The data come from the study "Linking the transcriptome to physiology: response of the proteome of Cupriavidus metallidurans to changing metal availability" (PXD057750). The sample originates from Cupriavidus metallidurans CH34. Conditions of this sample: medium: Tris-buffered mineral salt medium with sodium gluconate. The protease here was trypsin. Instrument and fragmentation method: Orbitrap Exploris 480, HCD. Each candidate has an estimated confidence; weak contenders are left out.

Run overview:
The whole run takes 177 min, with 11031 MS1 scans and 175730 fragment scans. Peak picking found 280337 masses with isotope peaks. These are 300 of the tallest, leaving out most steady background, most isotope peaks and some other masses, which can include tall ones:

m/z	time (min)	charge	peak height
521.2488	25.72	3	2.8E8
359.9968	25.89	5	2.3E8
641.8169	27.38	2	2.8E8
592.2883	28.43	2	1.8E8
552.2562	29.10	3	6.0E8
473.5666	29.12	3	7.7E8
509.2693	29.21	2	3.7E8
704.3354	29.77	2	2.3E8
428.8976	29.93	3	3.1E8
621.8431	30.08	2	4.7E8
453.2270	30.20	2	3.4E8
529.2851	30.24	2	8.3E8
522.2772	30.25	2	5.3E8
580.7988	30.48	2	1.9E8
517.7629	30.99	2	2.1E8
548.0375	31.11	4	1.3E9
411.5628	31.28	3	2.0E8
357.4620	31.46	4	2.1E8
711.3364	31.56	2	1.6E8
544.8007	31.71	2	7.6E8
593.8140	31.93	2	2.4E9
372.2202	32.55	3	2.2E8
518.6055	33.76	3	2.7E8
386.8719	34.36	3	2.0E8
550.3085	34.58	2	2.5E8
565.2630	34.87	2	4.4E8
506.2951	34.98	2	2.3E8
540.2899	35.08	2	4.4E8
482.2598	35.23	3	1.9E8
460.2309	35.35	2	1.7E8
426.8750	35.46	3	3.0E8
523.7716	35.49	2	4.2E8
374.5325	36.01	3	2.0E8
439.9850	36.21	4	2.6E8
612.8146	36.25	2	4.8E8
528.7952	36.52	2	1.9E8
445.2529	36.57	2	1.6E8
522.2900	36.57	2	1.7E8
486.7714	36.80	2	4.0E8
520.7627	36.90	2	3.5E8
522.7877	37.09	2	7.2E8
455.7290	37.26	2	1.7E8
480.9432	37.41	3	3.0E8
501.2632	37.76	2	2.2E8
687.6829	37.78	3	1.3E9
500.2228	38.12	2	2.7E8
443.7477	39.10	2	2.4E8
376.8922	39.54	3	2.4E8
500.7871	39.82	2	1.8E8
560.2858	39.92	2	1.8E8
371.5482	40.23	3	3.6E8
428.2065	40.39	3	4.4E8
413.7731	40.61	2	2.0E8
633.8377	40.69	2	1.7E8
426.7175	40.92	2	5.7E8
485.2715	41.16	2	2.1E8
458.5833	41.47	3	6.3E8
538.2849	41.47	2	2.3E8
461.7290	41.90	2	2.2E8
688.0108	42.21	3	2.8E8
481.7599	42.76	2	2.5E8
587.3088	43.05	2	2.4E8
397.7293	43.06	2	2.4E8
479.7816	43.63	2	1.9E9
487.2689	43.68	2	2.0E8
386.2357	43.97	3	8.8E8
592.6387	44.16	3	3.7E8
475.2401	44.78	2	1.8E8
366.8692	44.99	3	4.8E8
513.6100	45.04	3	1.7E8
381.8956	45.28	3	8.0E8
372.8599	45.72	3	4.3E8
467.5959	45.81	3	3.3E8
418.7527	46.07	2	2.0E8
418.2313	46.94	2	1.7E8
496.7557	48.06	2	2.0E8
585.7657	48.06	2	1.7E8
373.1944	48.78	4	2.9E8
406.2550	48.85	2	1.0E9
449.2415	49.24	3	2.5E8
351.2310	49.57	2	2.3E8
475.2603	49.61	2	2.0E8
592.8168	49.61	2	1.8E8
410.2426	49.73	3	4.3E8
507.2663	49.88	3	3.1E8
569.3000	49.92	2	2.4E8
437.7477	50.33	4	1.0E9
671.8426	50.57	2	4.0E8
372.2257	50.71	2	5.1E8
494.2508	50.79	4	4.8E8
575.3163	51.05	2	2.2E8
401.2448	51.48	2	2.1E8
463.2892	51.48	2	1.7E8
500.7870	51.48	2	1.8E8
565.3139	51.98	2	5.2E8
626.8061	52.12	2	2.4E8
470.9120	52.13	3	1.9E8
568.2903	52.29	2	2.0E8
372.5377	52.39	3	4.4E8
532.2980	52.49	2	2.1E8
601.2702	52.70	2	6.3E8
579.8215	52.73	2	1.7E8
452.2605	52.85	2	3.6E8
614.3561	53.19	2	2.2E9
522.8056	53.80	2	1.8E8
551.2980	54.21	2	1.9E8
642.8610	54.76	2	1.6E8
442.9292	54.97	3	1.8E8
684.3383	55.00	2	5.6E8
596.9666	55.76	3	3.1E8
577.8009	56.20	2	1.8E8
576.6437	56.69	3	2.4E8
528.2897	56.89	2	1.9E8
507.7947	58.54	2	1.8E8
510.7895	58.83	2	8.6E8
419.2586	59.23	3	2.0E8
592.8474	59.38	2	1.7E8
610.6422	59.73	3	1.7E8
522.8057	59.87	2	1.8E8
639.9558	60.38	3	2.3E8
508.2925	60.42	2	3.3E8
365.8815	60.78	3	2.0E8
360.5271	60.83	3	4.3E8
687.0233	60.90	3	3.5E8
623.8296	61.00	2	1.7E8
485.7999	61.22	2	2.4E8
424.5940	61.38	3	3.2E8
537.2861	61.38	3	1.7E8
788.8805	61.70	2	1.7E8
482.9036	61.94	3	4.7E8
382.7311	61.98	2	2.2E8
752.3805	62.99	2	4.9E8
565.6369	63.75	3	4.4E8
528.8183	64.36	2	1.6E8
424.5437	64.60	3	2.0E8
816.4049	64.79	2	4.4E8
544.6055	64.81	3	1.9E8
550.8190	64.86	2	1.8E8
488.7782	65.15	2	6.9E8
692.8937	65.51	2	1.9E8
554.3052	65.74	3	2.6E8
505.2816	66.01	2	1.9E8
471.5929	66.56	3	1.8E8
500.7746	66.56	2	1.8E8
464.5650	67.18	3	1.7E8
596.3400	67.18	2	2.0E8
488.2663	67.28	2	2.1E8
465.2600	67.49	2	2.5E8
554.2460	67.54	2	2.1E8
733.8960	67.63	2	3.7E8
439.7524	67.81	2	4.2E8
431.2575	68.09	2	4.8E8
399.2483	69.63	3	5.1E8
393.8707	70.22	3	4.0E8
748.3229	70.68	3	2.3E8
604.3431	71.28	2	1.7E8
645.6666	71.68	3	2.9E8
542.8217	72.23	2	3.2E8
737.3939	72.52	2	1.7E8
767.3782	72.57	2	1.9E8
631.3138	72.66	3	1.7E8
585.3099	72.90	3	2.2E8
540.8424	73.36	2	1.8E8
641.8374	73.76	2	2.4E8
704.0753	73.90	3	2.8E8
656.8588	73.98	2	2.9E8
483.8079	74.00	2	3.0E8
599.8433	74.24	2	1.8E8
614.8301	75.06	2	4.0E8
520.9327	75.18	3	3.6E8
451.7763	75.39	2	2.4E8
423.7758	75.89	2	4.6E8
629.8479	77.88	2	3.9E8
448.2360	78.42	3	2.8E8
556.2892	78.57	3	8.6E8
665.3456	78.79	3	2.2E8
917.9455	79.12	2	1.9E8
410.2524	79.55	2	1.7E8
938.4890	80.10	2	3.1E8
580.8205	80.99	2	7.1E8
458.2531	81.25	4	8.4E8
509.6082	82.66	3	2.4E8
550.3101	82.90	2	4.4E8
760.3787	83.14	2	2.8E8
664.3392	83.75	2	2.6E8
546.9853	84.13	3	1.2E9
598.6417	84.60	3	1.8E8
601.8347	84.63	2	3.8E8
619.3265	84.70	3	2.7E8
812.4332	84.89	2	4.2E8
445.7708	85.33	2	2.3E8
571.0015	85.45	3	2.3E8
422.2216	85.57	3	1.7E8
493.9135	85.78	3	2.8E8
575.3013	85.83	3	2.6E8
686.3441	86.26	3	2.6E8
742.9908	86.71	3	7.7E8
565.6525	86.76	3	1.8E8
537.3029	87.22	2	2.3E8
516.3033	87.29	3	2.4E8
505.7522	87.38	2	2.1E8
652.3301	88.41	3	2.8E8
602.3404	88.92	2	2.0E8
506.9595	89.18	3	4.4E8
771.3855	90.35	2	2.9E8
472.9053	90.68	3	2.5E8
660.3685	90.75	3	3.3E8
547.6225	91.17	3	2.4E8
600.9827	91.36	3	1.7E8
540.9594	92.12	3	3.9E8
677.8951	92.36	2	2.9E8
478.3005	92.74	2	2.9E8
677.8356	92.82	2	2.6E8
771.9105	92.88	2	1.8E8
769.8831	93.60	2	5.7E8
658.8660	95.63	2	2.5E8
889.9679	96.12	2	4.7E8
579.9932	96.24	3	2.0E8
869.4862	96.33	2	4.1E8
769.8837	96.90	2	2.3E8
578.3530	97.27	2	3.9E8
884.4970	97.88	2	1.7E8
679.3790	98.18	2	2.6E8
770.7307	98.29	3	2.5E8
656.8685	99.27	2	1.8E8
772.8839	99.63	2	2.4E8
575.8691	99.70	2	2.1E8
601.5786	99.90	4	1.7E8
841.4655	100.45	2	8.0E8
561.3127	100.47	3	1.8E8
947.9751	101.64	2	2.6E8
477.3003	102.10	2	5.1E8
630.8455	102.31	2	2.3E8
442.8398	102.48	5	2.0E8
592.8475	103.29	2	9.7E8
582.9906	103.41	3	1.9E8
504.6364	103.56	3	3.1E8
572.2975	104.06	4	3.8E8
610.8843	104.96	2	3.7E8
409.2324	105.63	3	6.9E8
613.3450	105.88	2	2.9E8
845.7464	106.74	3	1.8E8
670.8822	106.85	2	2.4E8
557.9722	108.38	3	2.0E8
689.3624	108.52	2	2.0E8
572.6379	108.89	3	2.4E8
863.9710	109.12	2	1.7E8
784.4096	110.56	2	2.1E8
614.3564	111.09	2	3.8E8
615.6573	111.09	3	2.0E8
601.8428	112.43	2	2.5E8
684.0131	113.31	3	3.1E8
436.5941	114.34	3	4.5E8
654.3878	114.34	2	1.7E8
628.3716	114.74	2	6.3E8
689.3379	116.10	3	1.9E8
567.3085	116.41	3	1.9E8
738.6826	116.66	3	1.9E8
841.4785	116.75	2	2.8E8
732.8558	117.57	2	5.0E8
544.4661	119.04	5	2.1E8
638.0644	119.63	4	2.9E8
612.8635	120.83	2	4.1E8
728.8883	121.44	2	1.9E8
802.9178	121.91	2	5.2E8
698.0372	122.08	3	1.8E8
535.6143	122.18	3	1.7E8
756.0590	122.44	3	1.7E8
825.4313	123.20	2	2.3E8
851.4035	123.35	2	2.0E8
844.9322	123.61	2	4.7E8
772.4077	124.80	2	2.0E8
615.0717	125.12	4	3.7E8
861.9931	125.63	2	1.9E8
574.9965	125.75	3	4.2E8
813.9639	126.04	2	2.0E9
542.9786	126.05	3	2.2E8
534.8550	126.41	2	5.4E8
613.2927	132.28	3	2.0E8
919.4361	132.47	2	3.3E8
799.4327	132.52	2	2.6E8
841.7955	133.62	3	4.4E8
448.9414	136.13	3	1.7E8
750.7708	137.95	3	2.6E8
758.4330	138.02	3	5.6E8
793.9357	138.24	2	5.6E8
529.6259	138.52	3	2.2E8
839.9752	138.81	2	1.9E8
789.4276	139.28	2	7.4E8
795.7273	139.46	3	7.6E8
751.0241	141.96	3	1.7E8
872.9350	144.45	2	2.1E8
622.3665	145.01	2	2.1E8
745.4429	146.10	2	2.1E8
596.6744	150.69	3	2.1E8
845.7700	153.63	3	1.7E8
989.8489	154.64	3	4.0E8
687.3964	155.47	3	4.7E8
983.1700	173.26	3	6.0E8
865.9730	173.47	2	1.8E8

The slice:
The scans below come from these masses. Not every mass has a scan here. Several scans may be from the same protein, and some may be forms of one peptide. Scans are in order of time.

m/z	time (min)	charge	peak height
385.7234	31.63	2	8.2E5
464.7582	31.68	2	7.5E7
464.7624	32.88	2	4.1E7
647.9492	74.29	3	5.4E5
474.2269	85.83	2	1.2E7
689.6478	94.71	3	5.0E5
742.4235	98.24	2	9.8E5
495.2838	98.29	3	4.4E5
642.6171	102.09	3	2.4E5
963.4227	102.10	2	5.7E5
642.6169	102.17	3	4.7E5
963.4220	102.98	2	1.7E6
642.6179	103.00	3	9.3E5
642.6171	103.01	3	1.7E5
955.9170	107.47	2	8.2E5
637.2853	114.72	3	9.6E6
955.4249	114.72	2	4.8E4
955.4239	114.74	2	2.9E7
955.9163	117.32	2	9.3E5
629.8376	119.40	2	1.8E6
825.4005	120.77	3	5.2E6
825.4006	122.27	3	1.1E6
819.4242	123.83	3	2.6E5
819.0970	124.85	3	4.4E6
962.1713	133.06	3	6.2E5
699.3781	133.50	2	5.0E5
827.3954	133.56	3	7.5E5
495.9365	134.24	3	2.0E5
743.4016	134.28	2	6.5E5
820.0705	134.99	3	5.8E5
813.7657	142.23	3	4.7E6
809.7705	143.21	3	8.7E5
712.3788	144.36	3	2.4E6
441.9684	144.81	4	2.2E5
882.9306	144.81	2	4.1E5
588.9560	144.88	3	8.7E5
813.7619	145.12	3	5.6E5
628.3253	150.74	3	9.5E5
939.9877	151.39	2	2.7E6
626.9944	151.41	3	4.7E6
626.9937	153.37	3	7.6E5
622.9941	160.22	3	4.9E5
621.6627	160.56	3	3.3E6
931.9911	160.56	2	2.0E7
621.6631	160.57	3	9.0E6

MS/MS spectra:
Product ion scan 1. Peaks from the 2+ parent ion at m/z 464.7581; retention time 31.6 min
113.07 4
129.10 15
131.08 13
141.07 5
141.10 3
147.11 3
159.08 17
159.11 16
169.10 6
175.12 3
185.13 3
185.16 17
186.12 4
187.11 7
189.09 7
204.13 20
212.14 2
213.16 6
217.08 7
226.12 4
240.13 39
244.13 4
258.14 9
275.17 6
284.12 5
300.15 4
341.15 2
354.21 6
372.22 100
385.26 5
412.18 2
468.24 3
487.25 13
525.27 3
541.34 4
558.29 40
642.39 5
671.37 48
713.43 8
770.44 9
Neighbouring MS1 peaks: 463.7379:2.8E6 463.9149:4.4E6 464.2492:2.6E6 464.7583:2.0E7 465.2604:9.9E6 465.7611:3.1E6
Explained peaks: y1 +K = 147.11 | y2 +G = 204.13 | y3 +A = 275.17 | y4 +P = 372.22 | y5 +D = 487.25 | y5++ = 244.13 | y6 +A = 558.29 | y7 +L = 671.37 | y8 +V = 770.44 | b2 +AS = 159.08 | b3 +V = 258.14 | y1-H2O = 129.10 | y2-H2O = 186.12 | y2-NH3 = 187.11 | y4-H2O = 354.21 | b2-H2O = 141.07 | b3-H2O = 240.13 | a2 = 131.08 | int. PA-CO = 141.10 | int. PA = 169.10 | int. LA = 185.13 | int. VL-CO = 185.16 | int. VL = 213.16 | int. PAG = 226.12 | int. ADP = 284.12 | int. LAD = 300.15 | int. DPAG = 341.15
Peptide call: ASVLADPAGK - confident
From: Fumarate hydratase class I (fumA, Q1LL24)

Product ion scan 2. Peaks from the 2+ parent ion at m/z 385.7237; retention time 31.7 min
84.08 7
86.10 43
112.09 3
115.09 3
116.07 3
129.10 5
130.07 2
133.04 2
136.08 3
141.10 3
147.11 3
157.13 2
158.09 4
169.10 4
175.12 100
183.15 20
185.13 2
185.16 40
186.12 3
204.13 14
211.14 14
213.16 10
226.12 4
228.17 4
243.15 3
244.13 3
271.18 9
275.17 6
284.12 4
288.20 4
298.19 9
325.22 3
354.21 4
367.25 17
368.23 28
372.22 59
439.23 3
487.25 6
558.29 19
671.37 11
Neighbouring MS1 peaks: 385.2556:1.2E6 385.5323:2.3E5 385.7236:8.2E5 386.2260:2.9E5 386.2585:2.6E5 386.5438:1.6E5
Relative to scan 1, this peptide measures about 158.07 Da lighter. Recurring here: that scan's y1, y2, y3, y4, y5, y5++, y6 and y7.
Explained peaks: y1 +K = 147.11 | y2 +G = 204.13 | y3 +A = 275.17 | y4 +P = 372.22 | y5 +D = 487.25 | y5++ = 244.13 | y6 +A = 558.29 | y7 +L = 671.37 | b2 +VL = 213.16 | y1-H2O = 129.10 | y2-H2O = 186.12 | y4-H2O = 354.21 | a2 = 185.16 | int. PA-CO = 141.10 | int. LA-CO = 157.13 | int. PA = 169.10 | int. LA = 185.13 | int. PAG = 226.12 | int. ADP = 284.12 | K-NH3 immonium = 84.08 | L/I immonium = 86.10
Peptide call: VLADPAGK - confident
From: Fumarate hydratase class I (fumA, Q1LL24)

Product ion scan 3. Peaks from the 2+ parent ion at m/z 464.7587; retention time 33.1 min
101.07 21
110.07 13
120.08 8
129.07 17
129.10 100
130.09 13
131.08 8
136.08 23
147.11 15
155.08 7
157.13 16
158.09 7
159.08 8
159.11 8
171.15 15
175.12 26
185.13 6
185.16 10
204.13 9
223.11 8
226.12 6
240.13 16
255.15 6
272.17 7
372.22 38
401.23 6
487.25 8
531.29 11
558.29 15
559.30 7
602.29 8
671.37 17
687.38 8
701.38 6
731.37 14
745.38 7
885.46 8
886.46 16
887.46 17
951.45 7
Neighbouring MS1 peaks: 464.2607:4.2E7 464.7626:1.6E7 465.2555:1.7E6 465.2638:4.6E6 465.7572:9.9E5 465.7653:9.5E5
Same precursor as scan 1, but 2 min later. Recurring here: that scan's b2, y1, y2, y4, y5, y6 and y7.
Explained peaks: y1 +K = 147.11 | y2 +G = 204.13 | y4 +PA = 372.22 | y5 +D = 487.25 | y6 +A = 558.29 | y7 +L = 671.37 | b2 +AS = 159.08 | y1-H2O = 129.10 | y1-NH3 = 130.09 | b3-H2O = 240.13 | a2 = 131.08 | int. PAG = 226.12
Peptide call: ASVLADPAGK - confident
From: Fumarate hydratase class I (fumA, Q1LL24)

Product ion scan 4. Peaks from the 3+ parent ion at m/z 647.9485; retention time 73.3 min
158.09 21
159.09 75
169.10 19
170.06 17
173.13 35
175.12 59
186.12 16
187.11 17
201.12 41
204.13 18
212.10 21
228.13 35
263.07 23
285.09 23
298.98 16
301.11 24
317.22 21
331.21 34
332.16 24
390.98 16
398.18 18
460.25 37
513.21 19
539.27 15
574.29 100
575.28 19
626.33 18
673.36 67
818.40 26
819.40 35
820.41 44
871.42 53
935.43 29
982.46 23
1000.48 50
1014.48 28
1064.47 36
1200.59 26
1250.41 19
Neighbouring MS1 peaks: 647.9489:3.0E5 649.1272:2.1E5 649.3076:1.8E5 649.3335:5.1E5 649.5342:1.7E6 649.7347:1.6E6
Explained peaks: y1 +R = 175.12 | y3 +GV = 331.21 | y4 +E = 460.25 | y5 +N = 574.29 | y6 +V = 673.36 | y7 +M(+15.99) = 820.41 | y8 +D = 935.43 | y9 +E = 1064.47 | y1-NH3 = 158.09 | y8-CH4SO = 871.42 | y11-CH4SO = 1200.59 | b5-H2O = 513.21 | int. SL-CO = 173.13 | int. SL = 201.12 | int. DM(+15.99) = 263.07 | int. NEG = 301.11 | W immonium = 159.09
Peptide call: WDGATM(+15.99)SLEDM(+15.99)VNEGVR - confident
From: Fumarate hydratase class I (fumA, Q1LL24)

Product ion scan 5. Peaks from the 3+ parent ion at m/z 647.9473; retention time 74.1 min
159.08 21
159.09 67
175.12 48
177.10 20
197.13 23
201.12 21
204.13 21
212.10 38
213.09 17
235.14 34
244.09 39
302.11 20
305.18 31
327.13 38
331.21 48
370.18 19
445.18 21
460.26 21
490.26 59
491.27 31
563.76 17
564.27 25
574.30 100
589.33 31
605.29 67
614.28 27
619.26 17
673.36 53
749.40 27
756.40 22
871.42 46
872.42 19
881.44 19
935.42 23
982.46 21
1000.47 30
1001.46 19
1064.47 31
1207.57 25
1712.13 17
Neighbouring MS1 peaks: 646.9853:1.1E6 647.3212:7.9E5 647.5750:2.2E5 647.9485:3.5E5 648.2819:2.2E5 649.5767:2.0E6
Same precursor as scan 4. Shared peaks include scan 4's y1, y3, y4, y5, y6, y8 and y9.
Explained peaks: y1 +R = 175.12 | y3 +GV = 331.21 | y4 +E = 460.26 | y5 +N = 574.30 | y6 +V = 673.36 | y8 +DM(+15.99) = 935.42 | y9 +E = 1064.47 | b2 +WD = 302.11 | y7-CH4SO = 756.40 | y8-CH4SO = 871.42 | y9-CH4SO = 1000.47 | int. DGA = 244.09 | W immonium = 159.09
Peptide call: WDGATM(+15.99)SLEDM(+15.99)VNEGVR - confident
From: Fumarate hydratase class I (fumA, Q1LL24)

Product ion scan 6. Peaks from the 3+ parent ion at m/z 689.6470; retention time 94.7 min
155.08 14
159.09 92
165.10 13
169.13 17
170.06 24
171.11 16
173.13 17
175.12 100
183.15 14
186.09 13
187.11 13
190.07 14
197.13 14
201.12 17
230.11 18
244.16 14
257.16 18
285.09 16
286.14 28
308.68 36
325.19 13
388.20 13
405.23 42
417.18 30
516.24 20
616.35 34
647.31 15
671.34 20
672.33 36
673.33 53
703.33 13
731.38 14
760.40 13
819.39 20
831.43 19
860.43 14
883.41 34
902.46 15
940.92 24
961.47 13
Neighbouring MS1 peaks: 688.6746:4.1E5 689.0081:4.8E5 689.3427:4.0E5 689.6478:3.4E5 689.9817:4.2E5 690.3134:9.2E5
Explained peaks: y1 +R = 175.12 | y4++ +GVR = 244.16 | y5 +E = 616.35 | y5++ = 308.68 | y6 +N(+0.98) = 731.38 | y8 +MV = 961.47 | y12++ = 703.33 | y14++ +TM = 819.39 | y16++ +GA = 883.41 | y17++ +D = 940.92 | int. SL-CO = 173.13 | int. SL = 201.12 | int. GAT = 230.11 | int. EGV = 286.14 | W immonium = 159.09
Peptide call: WDGATMSLEDMVN(+0.98)EGVRR - confident
From: Fumarate hydratase class I (fumA, Q1LL24)

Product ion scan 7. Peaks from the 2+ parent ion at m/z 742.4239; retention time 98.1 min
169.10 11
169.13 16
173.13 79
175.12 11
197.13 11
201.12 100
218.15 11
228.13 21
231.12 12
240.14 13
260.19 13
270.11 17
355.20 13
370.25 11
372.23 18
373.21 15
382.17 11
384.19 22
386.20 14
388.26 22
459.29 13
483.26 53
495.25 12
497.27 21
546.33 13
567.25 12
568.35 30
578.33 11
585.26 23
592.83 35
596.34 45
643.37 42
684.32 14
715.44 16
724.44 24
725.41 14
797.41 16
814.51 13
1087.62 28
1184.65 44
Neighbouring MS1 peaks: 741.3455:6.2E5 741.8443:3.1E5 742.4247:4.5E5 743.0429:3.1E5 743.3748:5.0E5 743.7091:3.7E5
Explained peaks: y2 +AK = 218.15 | y4 +VA = 388.26 | y7 +DVI = 715.44 | y8 +V = 814.51 | y11 +GDT = 1087.62 | y12 +P = 1184.65 | y12++ = 592.83 | b2 +SI = 201.12 | y4-H2O = 370.25 | a2 = 173.13 | int. PGD = 270.11
Peptide call: SIVPGDTVDVIVAAK - confident
From: Fumarate hydratase class I (fumA, Q1LL24)

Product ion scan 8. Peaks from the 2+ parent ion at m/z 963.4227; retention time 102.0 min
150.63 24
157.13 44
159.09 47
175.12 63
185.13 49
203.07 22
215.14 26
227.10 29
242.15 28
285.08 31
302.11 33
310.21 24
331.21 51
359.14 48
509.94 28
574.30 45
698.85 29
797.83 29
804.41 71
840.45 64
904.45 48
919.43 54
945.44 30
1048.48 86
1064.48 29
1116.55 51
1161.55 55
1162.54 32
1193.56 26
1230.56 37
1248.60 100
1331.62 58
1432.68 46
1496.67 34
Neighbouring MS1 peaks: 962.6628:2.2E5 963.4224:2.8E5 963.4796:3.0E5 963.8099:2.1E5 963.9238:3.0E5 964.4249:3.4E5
Relative to scan 5, the neutral mass is about 15.99 Da lighter. Shared peaks include that scan's b2, y1, y3 and y5. Shifted by that mass: scan 5's y8 to 919.43, y9 to 1048.48.
Explained peaks: y1 +R = 175.12 | y3 +GV = 331.21 | y5 +NE = 574.30 | y7 +MV = 804.41 | y8 +D = 919.43 | y9 +E = 1048.48 | y10 +L = 1161.55 | y11 +S = 1248.60 | y13 +TM(+15.99) = 1496.67 | b2 +WD = 302.11 | b3 +G = 359.14 | y13-CH4SO = 1432.68 | W immonium = 159.09
Peptide call: WDGATM(+15.99)SLEDMVNEGVR - confident
From: Fumarate hydratase class I (fumA, Q1LL24)

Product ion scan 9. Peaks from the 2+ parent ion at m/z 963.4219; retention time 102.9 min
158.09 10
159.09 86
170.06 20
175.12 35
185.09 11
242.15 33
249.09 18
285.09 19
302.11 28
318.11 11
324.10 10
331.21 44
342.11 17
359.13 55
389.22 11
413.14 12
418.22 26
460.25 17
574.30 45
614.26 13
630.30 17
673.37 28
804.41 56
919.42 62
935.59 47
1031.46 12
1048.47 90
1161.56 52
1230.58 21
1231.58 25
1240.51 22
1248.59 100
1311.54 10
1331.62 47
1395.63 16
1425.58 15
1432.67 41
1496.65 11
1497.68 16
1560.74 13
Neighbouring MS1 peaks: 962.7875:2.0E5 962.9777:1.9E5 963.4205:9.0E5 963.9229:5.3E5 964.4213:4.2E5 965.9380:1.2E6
The same precursor as scan 8. The peaks in common include scan 8's y3, y5, y7, y8, y9, y10, y11 and y13.
Explained peaks: y1 +R = 175.12 | y3 +GV = 331.21 | y4 +E = 460.25 | y5 +N = 574.30 | y6 +V = 673.37 | y7 +M = 804.41 | y8 +D = 919.42 | y9 +E = 1048.47 | y10 +L = 1161.56 | y11 +S = 1248.59 | y12 +M(+15.99) = 1395.63 | y13 +T = 1496.65 | b2 +WD = 302.11 | b3 +G = 359.13 | y1-NH3 = 158.09 | y9-NH3 = 1031.46 | y11-H2O = 1230.58 | y11-NH3 = 1231.58 | y12-CH4SO = 1331.62 | y13-CH4SO = 1432.67 | y15-CH4SO = 1560.74 | b6-CH4SO = 614.26 | int. TM(+15.99) = 249.09 | W immonium = 159.09
Peptide call: WDGATM(+15.99)SLEDMVNEGVR - confident
From: Fumarate hydratase class I (fumA, Q1LL24)

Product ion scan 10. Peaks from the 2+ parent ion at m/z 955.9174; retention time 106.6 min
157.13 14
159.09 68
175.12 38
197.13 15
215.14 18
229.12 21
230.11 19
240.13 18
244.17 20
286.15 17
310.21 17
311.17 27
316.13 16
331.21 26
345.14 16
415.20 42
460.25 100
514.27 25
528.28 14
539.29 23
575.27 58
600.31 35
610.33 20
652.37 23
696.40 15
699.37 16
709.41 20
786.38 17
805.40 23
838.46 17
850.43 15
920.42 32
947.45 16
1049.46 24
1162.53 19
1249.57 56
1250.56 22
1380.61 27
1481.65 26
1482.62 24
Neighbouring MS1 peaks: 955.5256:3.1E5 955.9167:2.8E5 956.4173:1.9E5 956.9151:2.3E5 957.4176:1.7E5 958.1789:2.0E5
Against scan 6, this peptide measures about 156.10 Da lighter. The peaks in common include scan 6's y1. Moved by the same mass: that scan's y5 to 460.25 (y4 here), y6 to 575.27 (y5 here).
Explained peaks: y1 +R = 175.12 | y3 +GV = 331.21 | y4 +E = 460.25 | y5 +N(+0.98) = 575.27 | y7 +MV = 805.40 | y8 +D = 920.42 | y9 +E = 1049.46 | y10 +L = 1162.53 | y11 +S = 1249.57 | y12 +M = 1380.61 | y13 +T = 1481.65 | int. GAT = 230.11 | int. DGAT = 345.14 | W immonium = 159.09
Peptide call: WDGATMSLEDMVN(+0.98)EGVR - confident
From: Fumarate hydratase class I (fumA, Q1LL24)

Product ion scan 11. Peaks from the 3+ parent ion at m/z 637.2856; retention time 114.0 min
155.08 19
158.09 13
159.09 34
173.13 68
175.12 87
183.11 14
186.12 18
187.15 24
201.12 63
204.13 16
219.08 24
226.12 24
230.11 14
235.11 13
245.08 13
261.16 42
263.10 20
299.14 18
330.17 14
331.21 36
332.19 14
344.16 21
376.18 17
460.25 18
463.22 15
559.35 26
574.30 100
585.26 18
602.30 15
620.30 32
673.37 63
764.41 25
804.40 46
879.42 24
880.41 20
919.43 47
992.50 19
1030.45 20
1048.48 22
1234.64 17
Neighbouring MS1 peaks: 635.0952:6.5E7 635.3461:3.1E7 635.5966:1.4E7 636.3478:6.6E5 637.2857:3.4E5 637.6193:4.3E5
Against scan 10, the neutral mass is about 0.99 Da lighter. Recurring here: that scan's y1, y3 and y4. Moved by the same mass: scan 10's y5 to 574.30, y7 to 804.40, y8 to 919.43, y9 to 1048.48.
Explained peaks: y1 +R = 175.12 | y3 +GV = 331.21 | y4 +E = 460.25 | y5 +N = 574.30 | y6 +V = 673.37 | y7 +M = 804.40 | y8 +D = 919.43 | y9 +E = 1048.48 | y1-NH3 = 158.09 | y9-H2O = 1030.45 | int. SL-CO = 173.13 | int. SL-H2O = 183.11 | int. SL = 201.12 | int. MS = 219.08 | int. GAT = 230.11 | int. ED = 245.08 | int. SLE = 330.17 | W immonium = 159.09
Peptide call: WDGATMSLEDMVNEGVR - confident
From: Fumarate hydratase class I (fumA, Q1LL24)

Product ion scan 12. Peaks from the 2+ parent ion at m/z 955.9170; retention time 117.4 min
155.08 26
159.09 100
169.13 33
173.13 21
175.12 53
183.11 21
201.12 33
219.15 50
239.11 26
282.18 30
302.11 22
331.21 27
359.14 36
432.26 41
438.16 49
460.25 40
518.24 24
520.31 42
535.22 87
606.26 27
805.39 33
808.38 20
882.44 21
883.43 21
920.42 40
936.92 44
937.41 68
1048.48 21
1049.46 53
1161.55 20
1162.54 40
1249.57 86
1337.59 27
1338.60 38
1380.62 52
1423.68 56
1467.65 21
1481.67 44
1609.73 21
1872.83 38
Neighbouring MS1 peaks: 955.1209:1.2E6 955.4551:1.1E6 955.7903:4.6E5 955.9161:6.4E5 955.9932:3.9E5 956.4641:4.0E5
The same precursor as scan 10, but 11 min later. The peaks in common include scan 10's y4, y7, y8, y9, y10, y11, y12 and y13.
Explained peaks: y1 +R = 175.12 | y3 +GV = 331.21 | y4 +E = 460.25 | y7 +MVN(+0.98) = 805.39 | y8 +D = 920.42 | y9 +E = 1049.46 | y10 +L = 1162.54 | y11 +S = 1249.57 | y12 +M = 1380.62 | y13 +T = 1481.67 | y15 +GA = 1609.73 | b2 +WD = 302.11 | b3 +G = 359.14 | int. SL-CO = 173.13 | int. SL-H2O = 183.11 | int. SL = 201.12 | W immonium = 159.09
Peptide call: WDGATMSLEDMVN(+0.98)EGVR - confident
From: Fumarate hydratase class I (fumA, Q1LL24)

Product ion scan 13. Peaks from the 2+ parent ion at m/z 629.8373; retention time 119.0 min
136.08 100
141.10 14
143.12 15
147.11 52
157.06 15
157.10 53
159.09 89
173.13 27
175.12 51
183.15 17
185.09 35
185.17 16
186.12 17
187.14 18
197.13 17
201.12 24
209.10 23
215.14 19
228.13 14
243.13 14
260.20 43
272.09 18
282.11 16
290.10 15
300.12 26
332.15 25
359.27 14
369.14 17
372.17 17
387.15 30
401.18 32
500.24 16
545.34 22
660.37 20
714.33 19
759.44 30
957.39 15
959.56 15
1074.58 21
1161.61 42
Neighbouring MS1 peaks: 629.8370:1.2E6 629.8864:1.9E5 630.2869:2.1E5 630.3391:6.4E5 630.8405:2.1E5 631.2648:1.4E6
Explained peaks: y1 +K = 147.11 | y2 +L = 260.20 | y3 +V = 359.27 | y4 +W = 545.34 | y5 +D = 660.37 | y6 +V = 759.44 | y8 +SI = 959.56 | y9 +D = 1074.58 | y10 +S = 1161.61 | b2 +PS = 185.09 | b3 +D = 300.12 | b4 +S = 387.15 | b5 +I = 500.24 | b7 +VD = 714.33 | b3-H2O = 282.11 | b4-H2O = 369.14 | a2 = 157.10 | int. SI-CO = 173.13 | int. SI = 201.12 | int. SDS-H2O = 272.09 | int. SDS = 290.10 | int. VDW = 401.18 | W immonium = 159.09
Peptide call: PSDSIVDWVLK - confident
From: Fumarate hydratase class I (fumA, Q1LL24)

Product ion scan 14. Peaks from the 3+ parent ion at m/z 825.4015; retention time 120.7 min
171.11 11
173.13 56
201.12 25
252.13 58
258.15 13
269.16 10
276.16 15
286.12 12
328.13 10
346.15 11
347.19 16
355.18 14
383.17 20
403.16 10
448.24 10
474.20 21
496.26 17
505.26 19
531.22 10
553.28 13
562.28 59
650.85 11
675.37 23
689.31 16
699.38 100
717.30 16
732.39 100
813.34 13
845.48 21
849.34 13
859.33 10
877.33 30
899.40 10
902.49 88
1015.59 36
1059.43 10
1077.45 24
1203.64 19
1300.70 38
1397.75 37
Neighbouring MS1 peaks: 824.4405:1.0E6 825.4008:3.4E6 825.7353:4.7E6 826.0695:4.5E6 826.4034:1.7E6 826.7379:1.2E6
Explained peaks: y2 +EK = 276.16 | y3 +A = 347.19 | y4 +T = 448.24 | y5 +G = 505.26 | y6 +G = 562.28 | y7 +I = 675.37 | y8 +G = 732.39 | y9 +I = 845.48 | y10 +G = 902.49 | y11 +L = 1015.59 | y13 +GM = 1203.64 | y14 +P = 1300.70 | y14++ = 650.85 | y15 +P = 1397.75 | y15++ = 699.38 | b2 +TV = 201.12 | b10 = 1077.45 | y2-H2O = 258.15 | b9-H2O = 899.40 | b10-H2O = 1059.43 | a2 = 173.13 | int. LG = 171.11 | int. PPG = 252.13 | int. PGM = 286.12 | int. PTM(+15.99)-H2O = 328.13 | int. PTM(+15.99) = 346.15 | int. PPGM = 383.17 | int. PTM(+15.99)G = 403.16 | int. PTM(+15.99)GA = 474.20 | int. PPGML = 496.26 | int. PTM(+15.99)GAG = 531.22 | int. PPGMLG = 553.28
Peptide call: TVPTM(+15.99)GAGWC(+57.02)PPGMLGIGIGGTAEK - confident
From: Fumarate hydratase class I (fumA, Q1LL24)

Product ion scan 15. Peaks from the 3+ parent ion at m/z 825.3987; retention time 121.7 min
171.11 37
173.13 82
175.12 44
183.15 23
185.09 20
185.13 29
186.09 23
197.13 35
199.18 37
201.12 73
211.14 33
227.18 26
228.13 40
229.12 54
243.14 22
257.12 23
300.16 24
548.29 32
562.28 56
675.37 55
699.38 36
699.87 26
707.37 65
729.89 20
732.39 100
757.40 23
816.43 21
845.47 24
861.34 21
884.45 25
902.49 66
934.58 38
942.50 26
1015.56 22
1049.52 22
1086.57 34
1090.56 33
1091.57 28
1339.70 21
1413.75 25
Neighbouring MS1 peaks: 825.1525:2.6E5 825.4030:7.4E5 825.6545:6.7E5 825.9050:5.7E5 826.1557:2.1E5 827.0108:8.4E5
The same precursor as scan 14. A modification may sit on another residue here, which would move the fragments between the two sites. The peaks in common include that scan's b2, y6, y7, y8, y9 and y10.
Explained peaks: y6 = 562.28 | y7 +I = 675.37 | y8 +G = 732.39 | y9 +I = 845.47 | y10 +G = 902.49 | y15 = 1413.75 | y15++ = 707.37 | b2 +TV = 201.12 | a2 = 173.13 | int. GAG = 186.09 | int. GIG = 228.13
Peptide call: TVPTMGAGWC(+57.02)PPGM(+15.99)LGIGIGGTAEK - likely; TVPTM(+15.99)GAGWC(+57.02)PPGMLGIGIGGTAEK - unlikely
The site of the modification is ambiguous.
From: Fumarate hydratase class I (fumA, Q1LL24)

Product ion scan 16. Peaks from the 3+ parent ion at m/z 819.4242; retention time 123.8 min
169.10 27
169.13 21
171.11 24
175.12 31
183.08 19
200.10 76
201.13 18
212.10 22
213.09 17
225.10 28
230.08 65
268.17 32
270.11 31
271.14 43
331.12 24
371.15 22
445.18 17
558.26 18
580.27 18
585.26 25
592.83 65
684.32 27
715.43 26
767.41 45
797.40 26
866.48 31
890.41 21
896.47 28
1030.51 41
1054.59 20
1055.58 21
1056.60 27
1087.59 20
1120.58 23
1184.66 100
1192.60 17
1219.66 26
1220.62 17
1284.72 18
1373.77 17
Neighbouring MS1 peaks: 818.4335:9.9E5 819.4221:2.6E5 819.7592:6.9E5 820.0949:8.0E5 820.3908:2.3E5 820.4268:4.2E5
Compared with scan 7, the neutral mass is about 972.42 Da heavier. Recurring here: that scan's y7, y12 and y12++.
Explained peaks: y7 = 715.43 | y11 = 1087.59 | y12 +P = 1184.66 | y12++ = 592.83 | b2 +DN = 230.08 | b3 +T = 331.12 | y2-NH3 = 201.13 | b6-H2O = 580.27 | int. PAV = 268.17 | int. PGD = 270.11 | int. PGDT = 371.15
Peptide call: DNTPAVIN(+0.98)M(+15.99)SIVPGDTVDVIVAAK - possible
From: Fumarate hydratase class I (fumA, Q1LL24), if the peptide is right

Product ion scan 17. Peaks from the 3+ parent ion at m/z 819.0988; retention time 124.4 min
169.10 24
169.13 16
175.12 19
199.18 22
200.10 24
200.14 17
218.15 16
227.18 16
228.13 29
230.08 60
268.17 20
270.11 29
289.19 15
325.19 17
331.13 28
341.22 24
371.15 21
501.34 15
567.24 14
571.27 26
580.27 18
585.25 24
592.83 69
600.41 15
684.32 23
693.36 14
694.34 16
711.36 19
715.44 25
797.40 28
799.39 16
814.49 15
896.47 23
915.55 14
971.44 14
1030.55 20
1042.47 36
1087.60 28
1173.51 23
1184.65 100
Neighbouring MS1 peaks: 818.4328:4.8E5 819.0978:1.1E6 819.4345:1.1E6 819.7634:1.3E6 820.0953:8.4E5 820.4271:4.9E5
Relative to scan 7, the neutral mass is about 971.44 Da heavier. Recurring here: scan 7's y2, y7, y11, y12 and y12++.
Explained peaks: y2 +AK = 218.15 | y3 +A = 289.19 | y5 +IV = 501.34 | y6 +V = 600.41 | y7 +D = 715.44 | y9 +TV = 915.55 | y11 +GD = 1087.60 | y12 +P = 1184.65 | y12++ = 592.83 | b2 +DN = 230.08 | b3 +T = 331.13 | b7 = 711.36 | y2-H2O = 200.14 | b6-H2O = 580.27 | b7-H2O = 693.36 | b7-NH3 = 694.34 | int. PA = 169.10 | int. IN = 228.13 | int. PAV = 268.17 | int. PGD = 270.11 | int. PGDT = 371.15
Peptide call: DNTPAVINM(+15.99)SIVPGDTVDVIVAAK - confident
From: Fumarate hydratase class I (fumA, Q1LL24)

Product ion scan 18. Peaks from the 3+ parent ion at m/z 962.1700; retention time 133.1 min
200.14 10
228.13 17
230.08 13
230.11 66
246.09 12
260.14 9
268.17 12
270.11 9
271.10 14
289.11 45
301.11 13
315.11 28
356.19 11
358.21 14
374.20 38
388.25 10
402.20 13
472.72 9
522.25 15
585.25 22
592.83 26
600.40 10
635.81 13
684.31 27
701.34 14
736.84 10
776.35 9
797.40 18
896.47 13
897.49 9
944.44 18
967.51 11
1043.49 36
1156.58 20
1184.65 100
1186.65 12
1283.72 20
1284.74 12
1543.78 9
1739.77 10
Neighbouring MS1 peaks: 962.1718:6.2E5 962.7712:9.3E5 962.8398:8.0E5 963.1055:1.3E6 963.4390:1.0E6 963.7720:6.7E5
Explained peaks: y4 = 388.25 | y6 +VI = 600.40 | y12 = 1184.65 | y12++ = 592.83 | y13 +V = 1283.72 | b7 = 776.35 | b9 +PA = 944.44 | b9++ = 472.72 | b10 +V = 1043.49 | b10++ = 522.25 | b11 +I = 1156.58 | b12++ +N = 635.81 | b13++ +M = 701.34 | y2-H2O = 200.14 | int. PAV = 268.17 | int. PGD = 270.11 | int. PGDTVD = 585.25
Peptide call: TN(+0.98)TKDNTPAVINMSIVPGDTVDVIVAAK - possible; TNTKDN(+0.98)TPAVINMSIVPGDTVDVIVAAK - possible
The site of the modification is ambiguous.
From: Fumarate hydratase class I (fumA, Q1LL24)

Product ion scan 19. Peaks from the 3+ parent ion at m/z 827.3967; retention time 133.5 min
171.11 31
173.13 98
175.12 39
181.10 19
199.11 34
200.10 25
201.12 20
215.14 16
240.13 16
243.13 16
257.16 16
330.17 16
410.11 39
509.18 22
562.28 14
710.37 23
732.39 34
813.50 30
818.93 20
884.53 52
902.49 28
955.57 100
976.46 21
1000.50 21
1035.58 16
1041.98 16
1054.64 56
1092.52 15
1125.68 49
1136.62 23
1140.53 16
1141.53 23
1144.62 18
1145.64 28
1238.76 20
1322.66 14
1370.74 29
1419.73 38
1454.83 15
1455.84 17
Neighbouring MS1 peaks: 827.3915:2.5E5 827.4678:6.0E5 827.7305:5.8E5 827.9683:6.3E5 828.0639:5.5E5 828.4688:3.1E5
Explained peaks: no ion series assigned
Peptide call: not identified

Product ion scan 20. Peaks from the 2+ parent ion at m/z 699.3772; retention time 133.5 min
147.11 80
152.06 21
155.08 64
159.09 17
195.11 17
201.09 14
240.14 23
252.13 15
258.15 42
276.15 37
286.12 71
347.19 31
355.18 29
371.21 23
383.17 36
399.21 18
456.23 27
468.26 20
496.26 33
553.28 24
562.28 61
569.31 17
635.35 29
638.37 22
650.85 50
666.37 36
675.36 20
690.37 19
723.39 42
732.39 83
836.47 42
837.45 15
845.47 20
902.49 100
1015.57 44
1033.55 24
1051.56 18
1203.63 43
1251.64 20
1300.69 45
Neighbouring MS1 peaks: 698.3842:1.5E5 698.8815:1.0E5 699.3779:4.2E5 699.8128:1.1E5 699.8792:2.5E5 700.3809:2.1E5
Against scan 14, the neutral mass is about 1076.44 Da lighter. The peaks in common include scan 14's y7, y8, y9, y10, y11, y13, y14 and y14++.
Explained peaks: y1 +K = 147.11 | y2 +E = 276.15 | y3 +A = 347.19 | y6 +GGT = 562.28 | y7 +I = 675.36 | y8 +G = 732.39 | y9 +I = 845.47 | y10 +G = 902.49 | y11 +L = 1015.57 | y13 +GM = 1203.63 | y14 +P = 1300.69 | y14++ = 650.85 | b2 +PP = 195.11 | b3 +G = 252.13 | b4 +M = 383.17 | b5 +L = 496.26 | b6 +G = 553.28 | b7 +I = 666.37 | b8 +G = 723.39 | b9 +I = 836.47 | b12 +GGT = 1051.56 | b14 +AE = 1251.64 | y2-H2O = 258.15 | b12-H2O = 1033.55 | a4 = 355.18 | a5 = 468.26 | a7 = 638.37 | parent-H2O++ = 690.37 | int. PG = 155.08 | int. AE = 201.09 | int. PGM = 286.12 | int. PGML = 399.21 | int. PGMLG = 456.23 | int. PGMLGI = 569.31
Peptide call: PPGMLGIGIGGTAEK - confident
From: Fumarate hydratase class I (fumA, Q1LL24)

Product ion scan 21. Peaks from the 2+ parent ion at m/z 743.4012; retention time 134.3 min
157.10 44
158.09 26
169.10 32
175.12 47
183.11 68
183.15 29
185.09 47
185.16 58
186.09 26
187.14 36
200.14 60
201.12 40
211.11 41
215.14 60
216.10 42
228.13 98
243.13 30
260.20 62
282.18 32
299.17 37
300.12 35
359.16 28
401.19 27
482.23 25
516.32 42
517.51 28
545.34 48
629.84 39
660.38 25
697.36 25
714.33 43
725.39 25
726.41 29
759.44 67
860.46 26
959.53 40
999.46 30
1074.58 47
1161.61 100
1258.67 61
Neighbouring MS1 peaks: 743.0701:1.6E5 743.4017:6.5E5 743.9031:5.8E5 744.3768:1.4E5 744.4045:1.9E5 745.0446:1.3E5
Relative to scan 13, the neutral mass is about 227.13 Da heavier. Recurring here: scan 13's y2, y4, y5, y6, y9 and y10.
Explained peaks: y2 +LK = 260.20 | y4 +WV = 545.34 | y5 +D = 660.38 | y6 +V = 759.44 | y9 +DSI = 1074.58 | y10 +S = 1161.61 | y11 +P = 1258.67 | y11++ = 629.84 | b2 +LN = 228.13 | b2-NH3 = 211.11 | a2 = 200.14 | int. PSD = 300.12
Peptide call: LNPSDSIVDWVLK - confident
From: Fumarate hydratase class I (fumA, Q1LL24)

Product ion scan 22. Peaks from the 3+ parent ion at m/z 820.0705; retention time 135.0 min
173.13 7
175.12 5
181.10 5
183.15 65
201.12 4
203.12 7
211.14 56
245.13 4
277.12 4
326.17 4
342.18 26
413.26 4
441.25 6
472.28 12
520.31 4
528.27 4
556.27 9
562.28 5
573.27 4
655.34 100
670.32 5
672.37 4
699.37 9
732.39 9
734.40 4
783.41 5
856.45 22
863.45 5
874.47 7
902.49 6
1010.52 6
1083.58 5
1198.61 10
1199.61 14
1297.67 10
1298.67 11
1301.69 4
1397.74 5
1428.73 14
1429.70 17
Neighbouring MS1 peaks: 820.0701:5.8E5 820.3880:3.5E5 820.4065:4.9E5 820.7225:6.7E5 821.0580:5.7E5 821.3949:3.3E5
Compared with scan 14, this peptide measures about 15.99 Da lighter. Recurring here: that scan's b2, y6, y8, y10, y15 and y15++.
Explained peaks: y6 = 562.28 | y8 +GI = 732.39 | y10 +GI = 902.49 | y15 = 1397.74 | y15++ = 699.37 | b2 +TV = 201.12 | a2 = 173.13
Peptide call: TVPTMGAGWC(+57.02)PPGMLGIGIGGTAEK - possible
From: Fumarate hydratase class I (fumA, Q1LL24), if the peptide is right

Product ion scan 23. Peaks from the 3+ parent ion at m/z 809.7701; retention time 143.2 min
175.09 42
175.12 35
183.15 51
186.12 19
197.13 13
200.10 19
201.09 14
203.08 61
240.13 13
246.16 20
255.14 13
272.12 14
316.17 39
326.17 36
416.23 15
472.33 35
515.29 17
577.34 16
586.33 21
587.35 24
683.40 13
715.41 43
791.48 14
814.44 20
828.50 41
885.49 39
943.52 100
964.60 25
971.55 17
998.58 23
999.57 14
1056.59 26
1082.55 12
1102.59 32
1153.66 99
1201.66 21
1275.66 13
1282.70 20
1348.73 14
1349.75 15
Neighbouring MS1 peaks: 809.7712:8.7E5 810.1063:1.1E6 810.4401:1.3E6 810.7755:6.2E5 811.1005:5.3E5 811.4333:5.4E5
Explained peaks: y1 +R = 175.12 | y2 +A = 246.16 | y4 +LL = 472.33 | y5 +D = 587.35 | y6 +Q = 715.41 | y7 +I = 828.50 | y8 +D = 943.52 | y9 +I = 1056.59 | y10 +P = 1153.66 | y10++ = 577.34 | y11 +E = 1282.70 | b2 +AM = 203.08 | b3 +L = 316.17 | b7 = 814.44 | b8 +A = 885.49 | b9 +L = 998.58 | a2 = 175.09 | int. EA = 201.09 | int. PID = 326.17
Peptide call: AMLLAK(+57.02)EALM(+15.99)EPIDIQDLLAR - likely
From: Fumarate hydratase class I (fumA, Q1LL24), if the peptide is right

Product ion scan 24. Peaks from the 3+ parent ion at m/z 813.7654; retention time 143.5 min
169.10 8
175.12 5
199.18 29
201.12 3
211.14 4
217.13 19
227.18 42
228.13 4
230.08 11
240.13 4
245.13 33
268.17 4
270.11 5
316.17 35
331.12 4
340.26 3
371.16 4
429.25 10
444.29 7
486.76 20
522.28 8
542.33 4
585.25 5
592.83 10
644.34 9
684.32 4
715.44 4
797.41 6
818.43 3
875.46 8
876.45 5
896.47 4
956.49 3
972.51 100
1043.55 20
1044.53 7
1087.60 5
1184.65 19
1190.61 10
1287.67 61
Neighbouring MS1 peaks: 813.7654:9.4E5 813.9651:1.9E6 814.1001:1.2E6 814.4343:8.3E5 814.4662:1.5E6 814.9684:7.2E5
Against scan 17, the neutral mass is about 16.00 Da lighter. Shared peaks include scan 17's b2, b3, y7, y11, y12 and y12++.
Explained peaks: y7 = 715.44 | y11 = 1087.60 | y12 +P = 1184.65 | y12++ = 592.83 | b2 +DN = 230.08 | b3 +T = 331.12 | y2-NH3 = 201.12
Peptide call: DNTPAVINMSIVPGDTVDVIVAAK - possible
From: Fumarate hydratase class I (fumA, Q1LL24), if the peptide is right

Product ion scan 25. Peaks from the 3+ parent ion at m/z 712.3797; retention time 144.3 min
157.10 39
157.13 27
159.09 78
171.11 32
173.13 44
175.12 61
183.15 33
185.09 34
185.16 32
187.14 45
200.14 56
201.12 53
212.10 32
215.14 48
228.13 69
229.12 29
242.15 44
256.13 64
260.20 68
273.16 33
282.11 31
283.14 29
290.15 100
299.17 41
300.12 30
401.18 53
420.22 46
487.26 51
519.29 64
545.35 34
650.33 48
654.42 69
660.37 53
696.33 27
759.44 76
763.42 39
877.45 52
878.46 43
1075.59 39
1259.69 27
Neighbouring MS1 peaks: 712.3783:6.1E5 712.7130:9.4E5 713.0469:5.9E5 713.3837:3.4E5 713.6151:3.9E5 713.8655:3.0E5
Explained peaks: y2 +LK = 260.20 | y4 +WV = 545.35 | y5 +D = 660.37 | y6 +V = 759.44 | b2 +SK(+57.02) = 273.16 | b3 +F = 420.22 | b4 +V = 519.29 | b5 +M = 650.33 | b6 +L = 763.42 | b2-NH3 = 256.13 | int. PSD-H2O = 282.11 | int. PSD = 300.12 | int. VDW = 401.18 | W immonium = 159.09
Peptide call: SK(+57.02)FVMLNPSDSIVDWVLK - possible; (+57.02)-SKFVMLNPSDSIVDWVLK - unlikely
The site of the modification is ambiguous.
From: Fumarate hydratase class I (fumA, Q1LL24), if the peptide is right

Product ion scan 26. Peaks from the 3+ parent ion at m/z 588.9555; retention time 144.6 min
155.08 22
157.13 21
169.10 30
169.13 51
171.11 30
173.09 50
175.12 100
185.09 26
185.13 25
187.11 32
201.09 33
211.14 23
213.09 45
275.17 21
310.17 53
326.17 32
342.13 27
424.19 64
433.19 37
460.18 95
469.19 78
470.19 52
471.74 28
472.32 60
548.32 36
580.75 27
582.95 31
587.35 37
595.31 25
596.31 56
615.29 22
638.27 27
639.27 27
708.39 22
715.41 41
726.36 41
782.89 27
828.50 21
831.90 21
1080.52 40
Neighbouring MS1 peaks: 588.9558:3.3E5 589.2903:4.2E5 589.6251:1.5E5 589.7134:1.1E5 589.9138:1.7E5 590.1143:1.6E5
Explained peaks: y1 +R = 175.12 | y4 +LLA = 472.32 | y5 +D = 587.35 | y6 +Q = 715.41 | y7 +I = 828.50 | y10++ +PID(+37.95) = 596.31 | y12++ +ME = 726.36 | y13++ +L = 782.89 | b2 +EA = 201.09 | a2 = 173.09 | parent-H2O+++ = 582.95
Peptide call: EALMEPIDIQDLLAR with a calcium ion in place of two protons (+37.947 Da); the site is not settled - probable
From: Fumarate hydratase class I (fumA, Q1LL24)

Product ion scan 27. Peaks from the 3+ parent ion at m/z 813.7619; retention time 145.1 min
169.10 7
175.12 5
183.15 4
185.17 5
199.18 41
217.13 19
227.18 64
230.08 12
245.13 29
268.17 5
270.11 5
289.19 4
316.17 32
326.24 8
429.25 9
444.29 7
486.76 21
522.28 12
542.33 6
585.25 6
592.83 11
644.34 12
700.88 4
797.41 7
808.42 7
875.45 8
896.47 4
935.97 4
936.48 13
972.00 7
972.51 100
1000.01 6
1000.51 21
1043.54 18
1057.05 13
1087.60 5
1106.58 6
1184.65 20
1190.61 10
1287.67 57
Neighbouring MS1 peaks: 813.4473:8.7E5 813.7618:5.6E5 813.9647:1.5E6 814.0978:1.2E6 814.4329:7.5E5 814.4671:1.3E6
Against scan 17, this peptide measures about 16.01 Da lighter. The peaks in common include scan 17's b2, y3, y11, y12 and y12++.
Explained peaks: y3 +AAK = 289.19 | y11 = 1087.60 | y12 +P = 1184.65 | y12++ = 592.83 | b2 +DN = 230.08
Peptide call: DNTPAVINMSIVPGDTVDVIVAAK - possible
From: Fumarate hydratase class I (fumA, Q1LL24), if the peptide is right
Further peaks fit a co-eluting peptide: LIIPFAPGGTTDIVGR (2+, m/z 813.96): y1 = 175.12 | b2 = 227.18 | y4 = 444.29 | y9 = 875.45 | y10 = 972.51 | y11 = 1043.54 | y12 = 1190.61 | y13 = 1287.67

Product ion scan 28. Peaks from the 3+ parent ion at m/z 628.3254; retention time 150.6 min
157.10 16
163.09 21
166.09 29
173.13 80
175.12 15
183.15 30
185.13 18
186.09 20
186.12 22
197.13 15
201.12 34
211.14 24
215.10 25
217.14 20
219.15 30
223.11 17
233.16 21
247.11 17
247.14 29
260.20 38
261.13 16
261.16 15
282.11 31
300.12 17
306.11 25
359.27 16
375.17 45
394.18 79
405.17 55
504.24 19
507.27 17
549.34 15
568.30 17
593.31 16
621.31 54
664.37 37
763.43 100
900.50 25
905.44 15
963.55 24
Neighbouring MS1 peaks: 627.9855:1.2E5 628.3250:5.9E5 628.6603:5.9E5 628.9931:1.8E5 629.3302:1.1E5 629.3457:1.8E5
Explained peaks: y2 +LK = 260.20 | y3 +V = 359.27 | y4 +W(+3.99) = 549.34 | y5 +D = 664.37 | y6 +V = 763.43 | y8 +SI = 963.55 | b2 +FV = 247.14 | b3 +M(+15.99) = 394.18 | b4 +L = 507.27 | b5 +N = 621.31 | a2 = 219.15 | a5 = 593.31 | int. PSD-H2O = 282.11 | int. PSD = 300.12 | int. M(+15.99)LN = 375.17 | int. VDW(+3.99) = 405.17 | int. VDW(+3.99)V = 504.24
Peptide call: FVM(+15.99)LNPSDSIVDW(+3.99)VLK - probable
From: Fumarate hydratase class I (fumA, Q1LL24)

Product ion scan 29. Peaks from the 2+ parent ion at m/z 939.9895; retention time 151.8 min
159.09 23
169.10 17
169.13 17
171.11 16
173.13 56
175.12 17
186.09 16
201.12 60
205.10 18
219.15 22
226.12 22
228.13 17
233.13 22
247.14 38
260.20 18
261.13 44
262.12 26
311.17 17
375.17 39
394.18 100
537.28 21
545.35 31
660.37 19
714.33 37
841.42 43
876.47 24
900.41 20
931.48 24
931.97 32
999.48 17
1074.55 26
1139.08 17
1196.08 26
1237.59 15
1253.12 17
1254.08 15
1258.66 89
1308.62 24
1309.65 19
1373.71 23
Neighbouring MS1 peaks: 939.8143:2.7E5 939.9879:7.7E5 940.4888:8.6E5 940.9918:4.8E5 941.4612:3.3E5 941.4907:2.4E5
Against scan 28, the neutral mass is about 3.99 Da lighter. Recurring here: that scan's b2, b3 and y2. Moved by the same mass: that scan's y4 to 545.35, y5 to 660.37.
Explained peaks: y2 +LK = 260.20 | y4 +WV = 545.35 | y5 +D = 660.37 | y11 = 1258.66 | b2 +FV = 247.14 | b3 +M(+15.99) = 394.18 | a2 = 219.15 | parent-NH3++ = 931.48 | int. M(+15.99)LN = 375.17 | W immonium = 159.09
Peptide call: FVM(+15.99)LNPSDSIVDWVLK - probable
From: Fumarate hydratase class I (fumA, Q1LL24)

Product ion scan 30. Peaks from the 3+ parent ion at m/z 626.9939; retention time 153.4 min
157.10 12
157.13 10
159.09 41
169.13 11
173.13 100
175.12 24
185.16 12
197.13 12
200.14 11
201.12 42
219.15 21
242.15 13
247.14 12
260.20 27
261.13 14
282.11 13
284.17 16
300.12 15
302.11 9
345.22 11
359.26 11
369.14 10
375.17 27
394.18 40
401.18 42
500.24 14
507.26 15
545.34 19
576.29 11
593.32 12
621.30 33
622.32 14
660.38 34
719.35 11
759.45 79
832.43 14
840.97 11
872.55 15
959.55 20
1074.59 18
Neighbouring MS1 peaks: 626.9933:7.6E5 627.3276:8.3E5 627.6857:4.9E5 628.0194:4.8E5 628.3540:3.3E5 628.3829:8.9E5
The same neutral mass as scan 29, in a different charge state, but 2 min later. Recurring here: scan 29's b2, b3, y2, y4 and y5.
Explained peaks: y2 +LK = 260.20 | y3 +V = 359.26 | y4 +W = 545.34 | y5 +D = 660.38 | y6 +V = 759.45 | y8 +SI = 959.55 | y9 +D = 1074.59 | b2 +FV = 247.14 | b3 +M(+15.99) = 394.18 | b4 +L = 507.26 | b5 +N = 621.30 | a2 = 219.15 | a5 = 593.32 | int. SI-CO = 173.13 | int. SI = 201.12 | int. M(+15.99)L = 261.13 | int. PSD-H2O = 282.11 | int. PSD = 300.12 | int. DW = 302.11 | int. M(+15.99)LN = 375.17 | int. VDW = 401.18 | W immonium = 159.09
Peptide call: FVM(+15.99)LNPSDSIVDWVLK - confident
From: Fumarate hydratase class I (fumA, Q1LL24)

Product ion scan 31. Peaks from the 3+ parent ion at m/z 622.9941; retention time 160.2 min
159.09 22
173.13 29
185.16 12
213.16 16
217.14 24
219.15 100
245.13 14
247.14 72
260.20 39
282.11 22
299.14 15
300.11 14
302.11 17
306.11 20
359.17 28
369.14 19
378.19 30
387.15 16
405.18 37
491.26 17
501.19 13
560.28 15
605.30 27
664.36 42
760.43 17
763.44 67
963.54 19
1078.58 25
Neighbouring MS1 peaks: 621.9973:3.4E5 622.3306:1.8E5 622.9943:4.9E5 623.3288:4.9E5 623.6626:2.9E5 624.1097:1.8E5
Relative to scan 28, the neutral mass is about 15.99 Da lighter. The peaks in common include scan 28's b2, y2, y5, y6 and y8. Shifted by that mass: scan 28's b3 to 378.19, b4 to 491.26, b5 to 605.30.
Explained peaks: y2 +LK = 260.20 | y5 +DW(+3.99)V = 664.36 | y6 +V = 763.44 | y8 +SI = 963.54 | y9 +D = 1078.58 | b2 +FV = 247.14 | b3 +M = 378.19 | b4 +L = 491.26 | b5 +N = 605.30 | a2 = 219.15 | int. ML-CO = 217.14 | int. ML = 245.13 | int. NPS = 299.14 | int. DW(+3.99) = 306.11 | int. MLN = 359.17 | int. PSDS = 387.15 | int. VDW(+3.99) = 405.18 | W immonium = 159.09
Peptide call: FVMLNPSDSIVDW(+3.99)VLK - probable
From: Fumarate hydratase class I (fumA, Q1LL24)

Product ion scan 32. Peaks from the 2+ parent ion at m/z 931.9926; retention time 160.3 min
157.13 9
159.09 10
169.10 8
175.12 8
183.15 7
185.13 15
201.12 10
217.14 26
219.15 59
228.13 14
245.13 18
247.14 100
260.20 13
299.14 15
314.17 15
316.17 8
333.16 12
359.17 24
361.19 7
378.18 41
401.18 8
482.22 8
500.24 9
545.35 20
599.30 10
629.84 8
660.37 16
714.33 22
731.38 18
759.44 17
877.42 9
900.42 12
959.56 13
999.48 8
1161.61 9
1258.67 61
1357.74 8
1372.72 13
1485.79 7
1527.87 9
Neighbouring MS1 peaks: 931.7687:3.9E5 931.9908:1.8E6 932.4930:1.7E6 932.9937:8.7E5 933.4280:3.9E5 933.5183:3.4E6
Against scan 31, the neutral mass is about 3.99 Da lighter. Shared peaks include that scan's b2, b3 and y2. Moved by the same mass: scan 31's y5 to 660.37, y6 to 759.44, y8 to 959.56.
Explained peaks: y2 +LK = 260.20 | y4 +WV = 545.35 | y5 +D = 660.37 | y6 +V = 759.44 | y8 +SI = 959.56 | y10 +SD = 1161.61 | y11 +P = 1258.67 | y11++ = 629.84 | y12 +N = 1372.72 | y13 +L = 1485.79 | b2 +FV = 247.14 | b3 +M = 378.18 | a2 = 219.15 | int. SI = 201.12 | int. ML-CO = 217.14 | int. LN = 228.13 | int. ML = 245.13 | int. MLN = 359.17 | int. VDW = 401.18 | int. PSDSI = 500.24 | int. PSDSIV = 599.30 | W immonium = 159.09
Peptide call: FVMLNPSDSIVDWVLK - confident
From: Fumarate hydratase class I (fumA, Q1LL24)

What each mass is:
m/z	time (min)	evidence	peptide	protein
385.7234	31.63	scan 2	VLADPAGK	fumA
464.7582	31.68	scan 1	ASVLADPAGK	fumA
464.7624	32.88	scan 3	ASVLADPAGK	fumA
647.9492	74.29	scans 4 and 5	WDGATM(+15.99)SLEDM(+15.99)VNEGVR	fumA
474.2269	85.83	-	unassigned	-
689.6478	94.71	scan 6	WDGATMSLEDMVN(+0.98)EGVRR	fumA
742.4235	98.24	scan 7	SIVPGDTVDVIVAAK	fumA
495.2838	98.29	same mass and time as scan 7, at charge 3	SIVPGDTVDVIVAAK	fumA
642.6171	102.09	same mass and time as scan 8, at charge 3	WDGATM(+15.99)SLEDMVNEGVR	fumA
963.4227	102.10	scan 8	WDGATM(+15.99)SLEDMVNEGVR	fumA
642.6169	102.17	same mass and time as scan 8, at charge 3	WDGATM(+15.99)SLEDMVNEGVR	fumA
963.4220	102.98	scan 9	WDGATM(+15.99)SLEDMVNEGVR	fumA
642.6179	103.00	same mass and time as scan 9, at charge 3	WDGATM(+15.99)SLEDMVNEGVR	fumA
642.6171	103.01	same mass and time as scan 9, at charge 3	WDGATM(+15.99)SLEDMVNEGVR	fumA
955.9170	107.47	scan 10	WDGATMSLEDMVN(+0.98)EGVR	fumA
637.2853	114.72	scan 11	WDGATMSLEDMVNEGVR	fumA
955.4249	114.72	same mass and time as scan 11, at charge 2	WDGATMSLEDMVNEGVR	fumA
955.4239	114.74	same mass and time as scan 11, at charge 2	WDGATMSLEDMVNEGVR	fumA
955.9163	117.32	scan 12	WDGATMSLEDMVN(+0.98)EGVR	fumA
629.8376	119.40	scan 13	PSDSIVDWVLK	fumA
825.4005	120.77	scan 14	TVPTM(+15.99)GAGWC(+57.02)PPGMLGIGIGGTAEK	fumA
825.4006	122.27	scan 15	TVPTMGAGWC(+57.02)PPGM(+15.99)LGIGIGGTAEK (site uncertain)	fumA
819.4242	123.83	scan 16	DNTPAVIN(+0.98)M(+15.99)SIVPGDTVDVIVAAK (uncertain)	fumA, if the peptide is right
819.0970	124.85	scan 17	DNTPAVINM(+15.99)SIVPGDTVDVIVAAK	fumA
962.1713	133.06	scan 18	TN(+0.98)TKDNTPAVINMSIVPGDTVDVIVAAK (site uncertain)	fumA
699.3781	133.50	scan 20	PPGMLGIGIGGTAEK	fumA
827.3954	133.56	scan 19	unassigned	-
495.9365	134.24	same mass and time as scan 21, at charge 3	LNPSDSIVDWVLK	fumA
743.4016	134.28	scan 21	LNPSDSIVDWVLK	fumA
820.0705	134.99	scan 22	TVPTMGAGWC(+57.02)PPGMLGIGIGGTAEK (uncertain)	fumA, if the peptide is right
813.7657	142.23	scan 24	DNTPAVINMSIVPGDTVDVIVAAK (uncertain)	fumA, if the peptide is right
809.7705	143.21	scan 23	AMLLAK(+57.02)EALM(+15.99)EPIDIQDLLAR (uncertain)	fumA, if the peptide is right
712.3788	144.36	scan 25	SK(+57.02)FVMLNPSDSIVDWVLK (only a guess)	fumA, if the peptide is right
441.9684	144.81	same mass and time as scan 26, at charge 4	EALMEPIDIQDLLAR + a calcium ion in place of two protons (+37.947 Da) (site open)	fumA
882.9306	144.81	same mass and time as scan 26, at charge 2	EALMEPIDIQDLLAR, carrying a calcium ion in place of two protons (+37.947 Da) at an undetermined site	fumA
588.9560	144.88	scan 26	EALMEPIDIQDLLAR with a calcium ion in place of two protons (+37.947 Da); the site is not settled	fumA
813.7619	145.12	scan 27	DNTPAVINMSIVPGDTVDVIVAAK (uncertain)	fumA, if the peptide is right
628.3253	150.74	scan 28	FVM(+15.99)LNPSDSIVDW(+3.99)VLK	fumA
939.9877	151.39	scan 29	FVM(+15.99)LNPSDSIVDWVLK	fumA
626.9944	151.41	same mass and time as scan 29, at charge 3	FVM(+15.99)LNPSDSIVDWVLK	fumA
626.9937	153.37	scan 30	FVM(+15.99)LNPSDSIVDWVLK	fumA
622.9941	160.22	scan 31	FVMLNPSDSIVDW(+3.99)VLK	fumA
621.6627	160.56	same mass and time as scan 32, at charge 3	FVMLNPSDSIVDWVLK	fumA
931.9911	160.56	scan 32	FVMLNPSDSIVDWVLK	fumA
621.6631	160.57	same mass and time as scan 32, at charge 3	FVMLNPSDSIVDWVLK	fumA

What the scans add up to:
- Scans 1, 2, 3, 4, 5, 6, 7, 8, 9, 10, 11, 12, 13, 14, 15, 17, 18, 20, 21, 26, 28, 29, 30, 31 and 32: 13 peptides of Fumarate hydratase class I (fumA, Q1LL24). These scans cover residues 98-115, 126-135, 137-164, 174-214 and 221-235 of its 521 residues. Scans 16, 22, 23, 24, 25 and 27 may belong here too.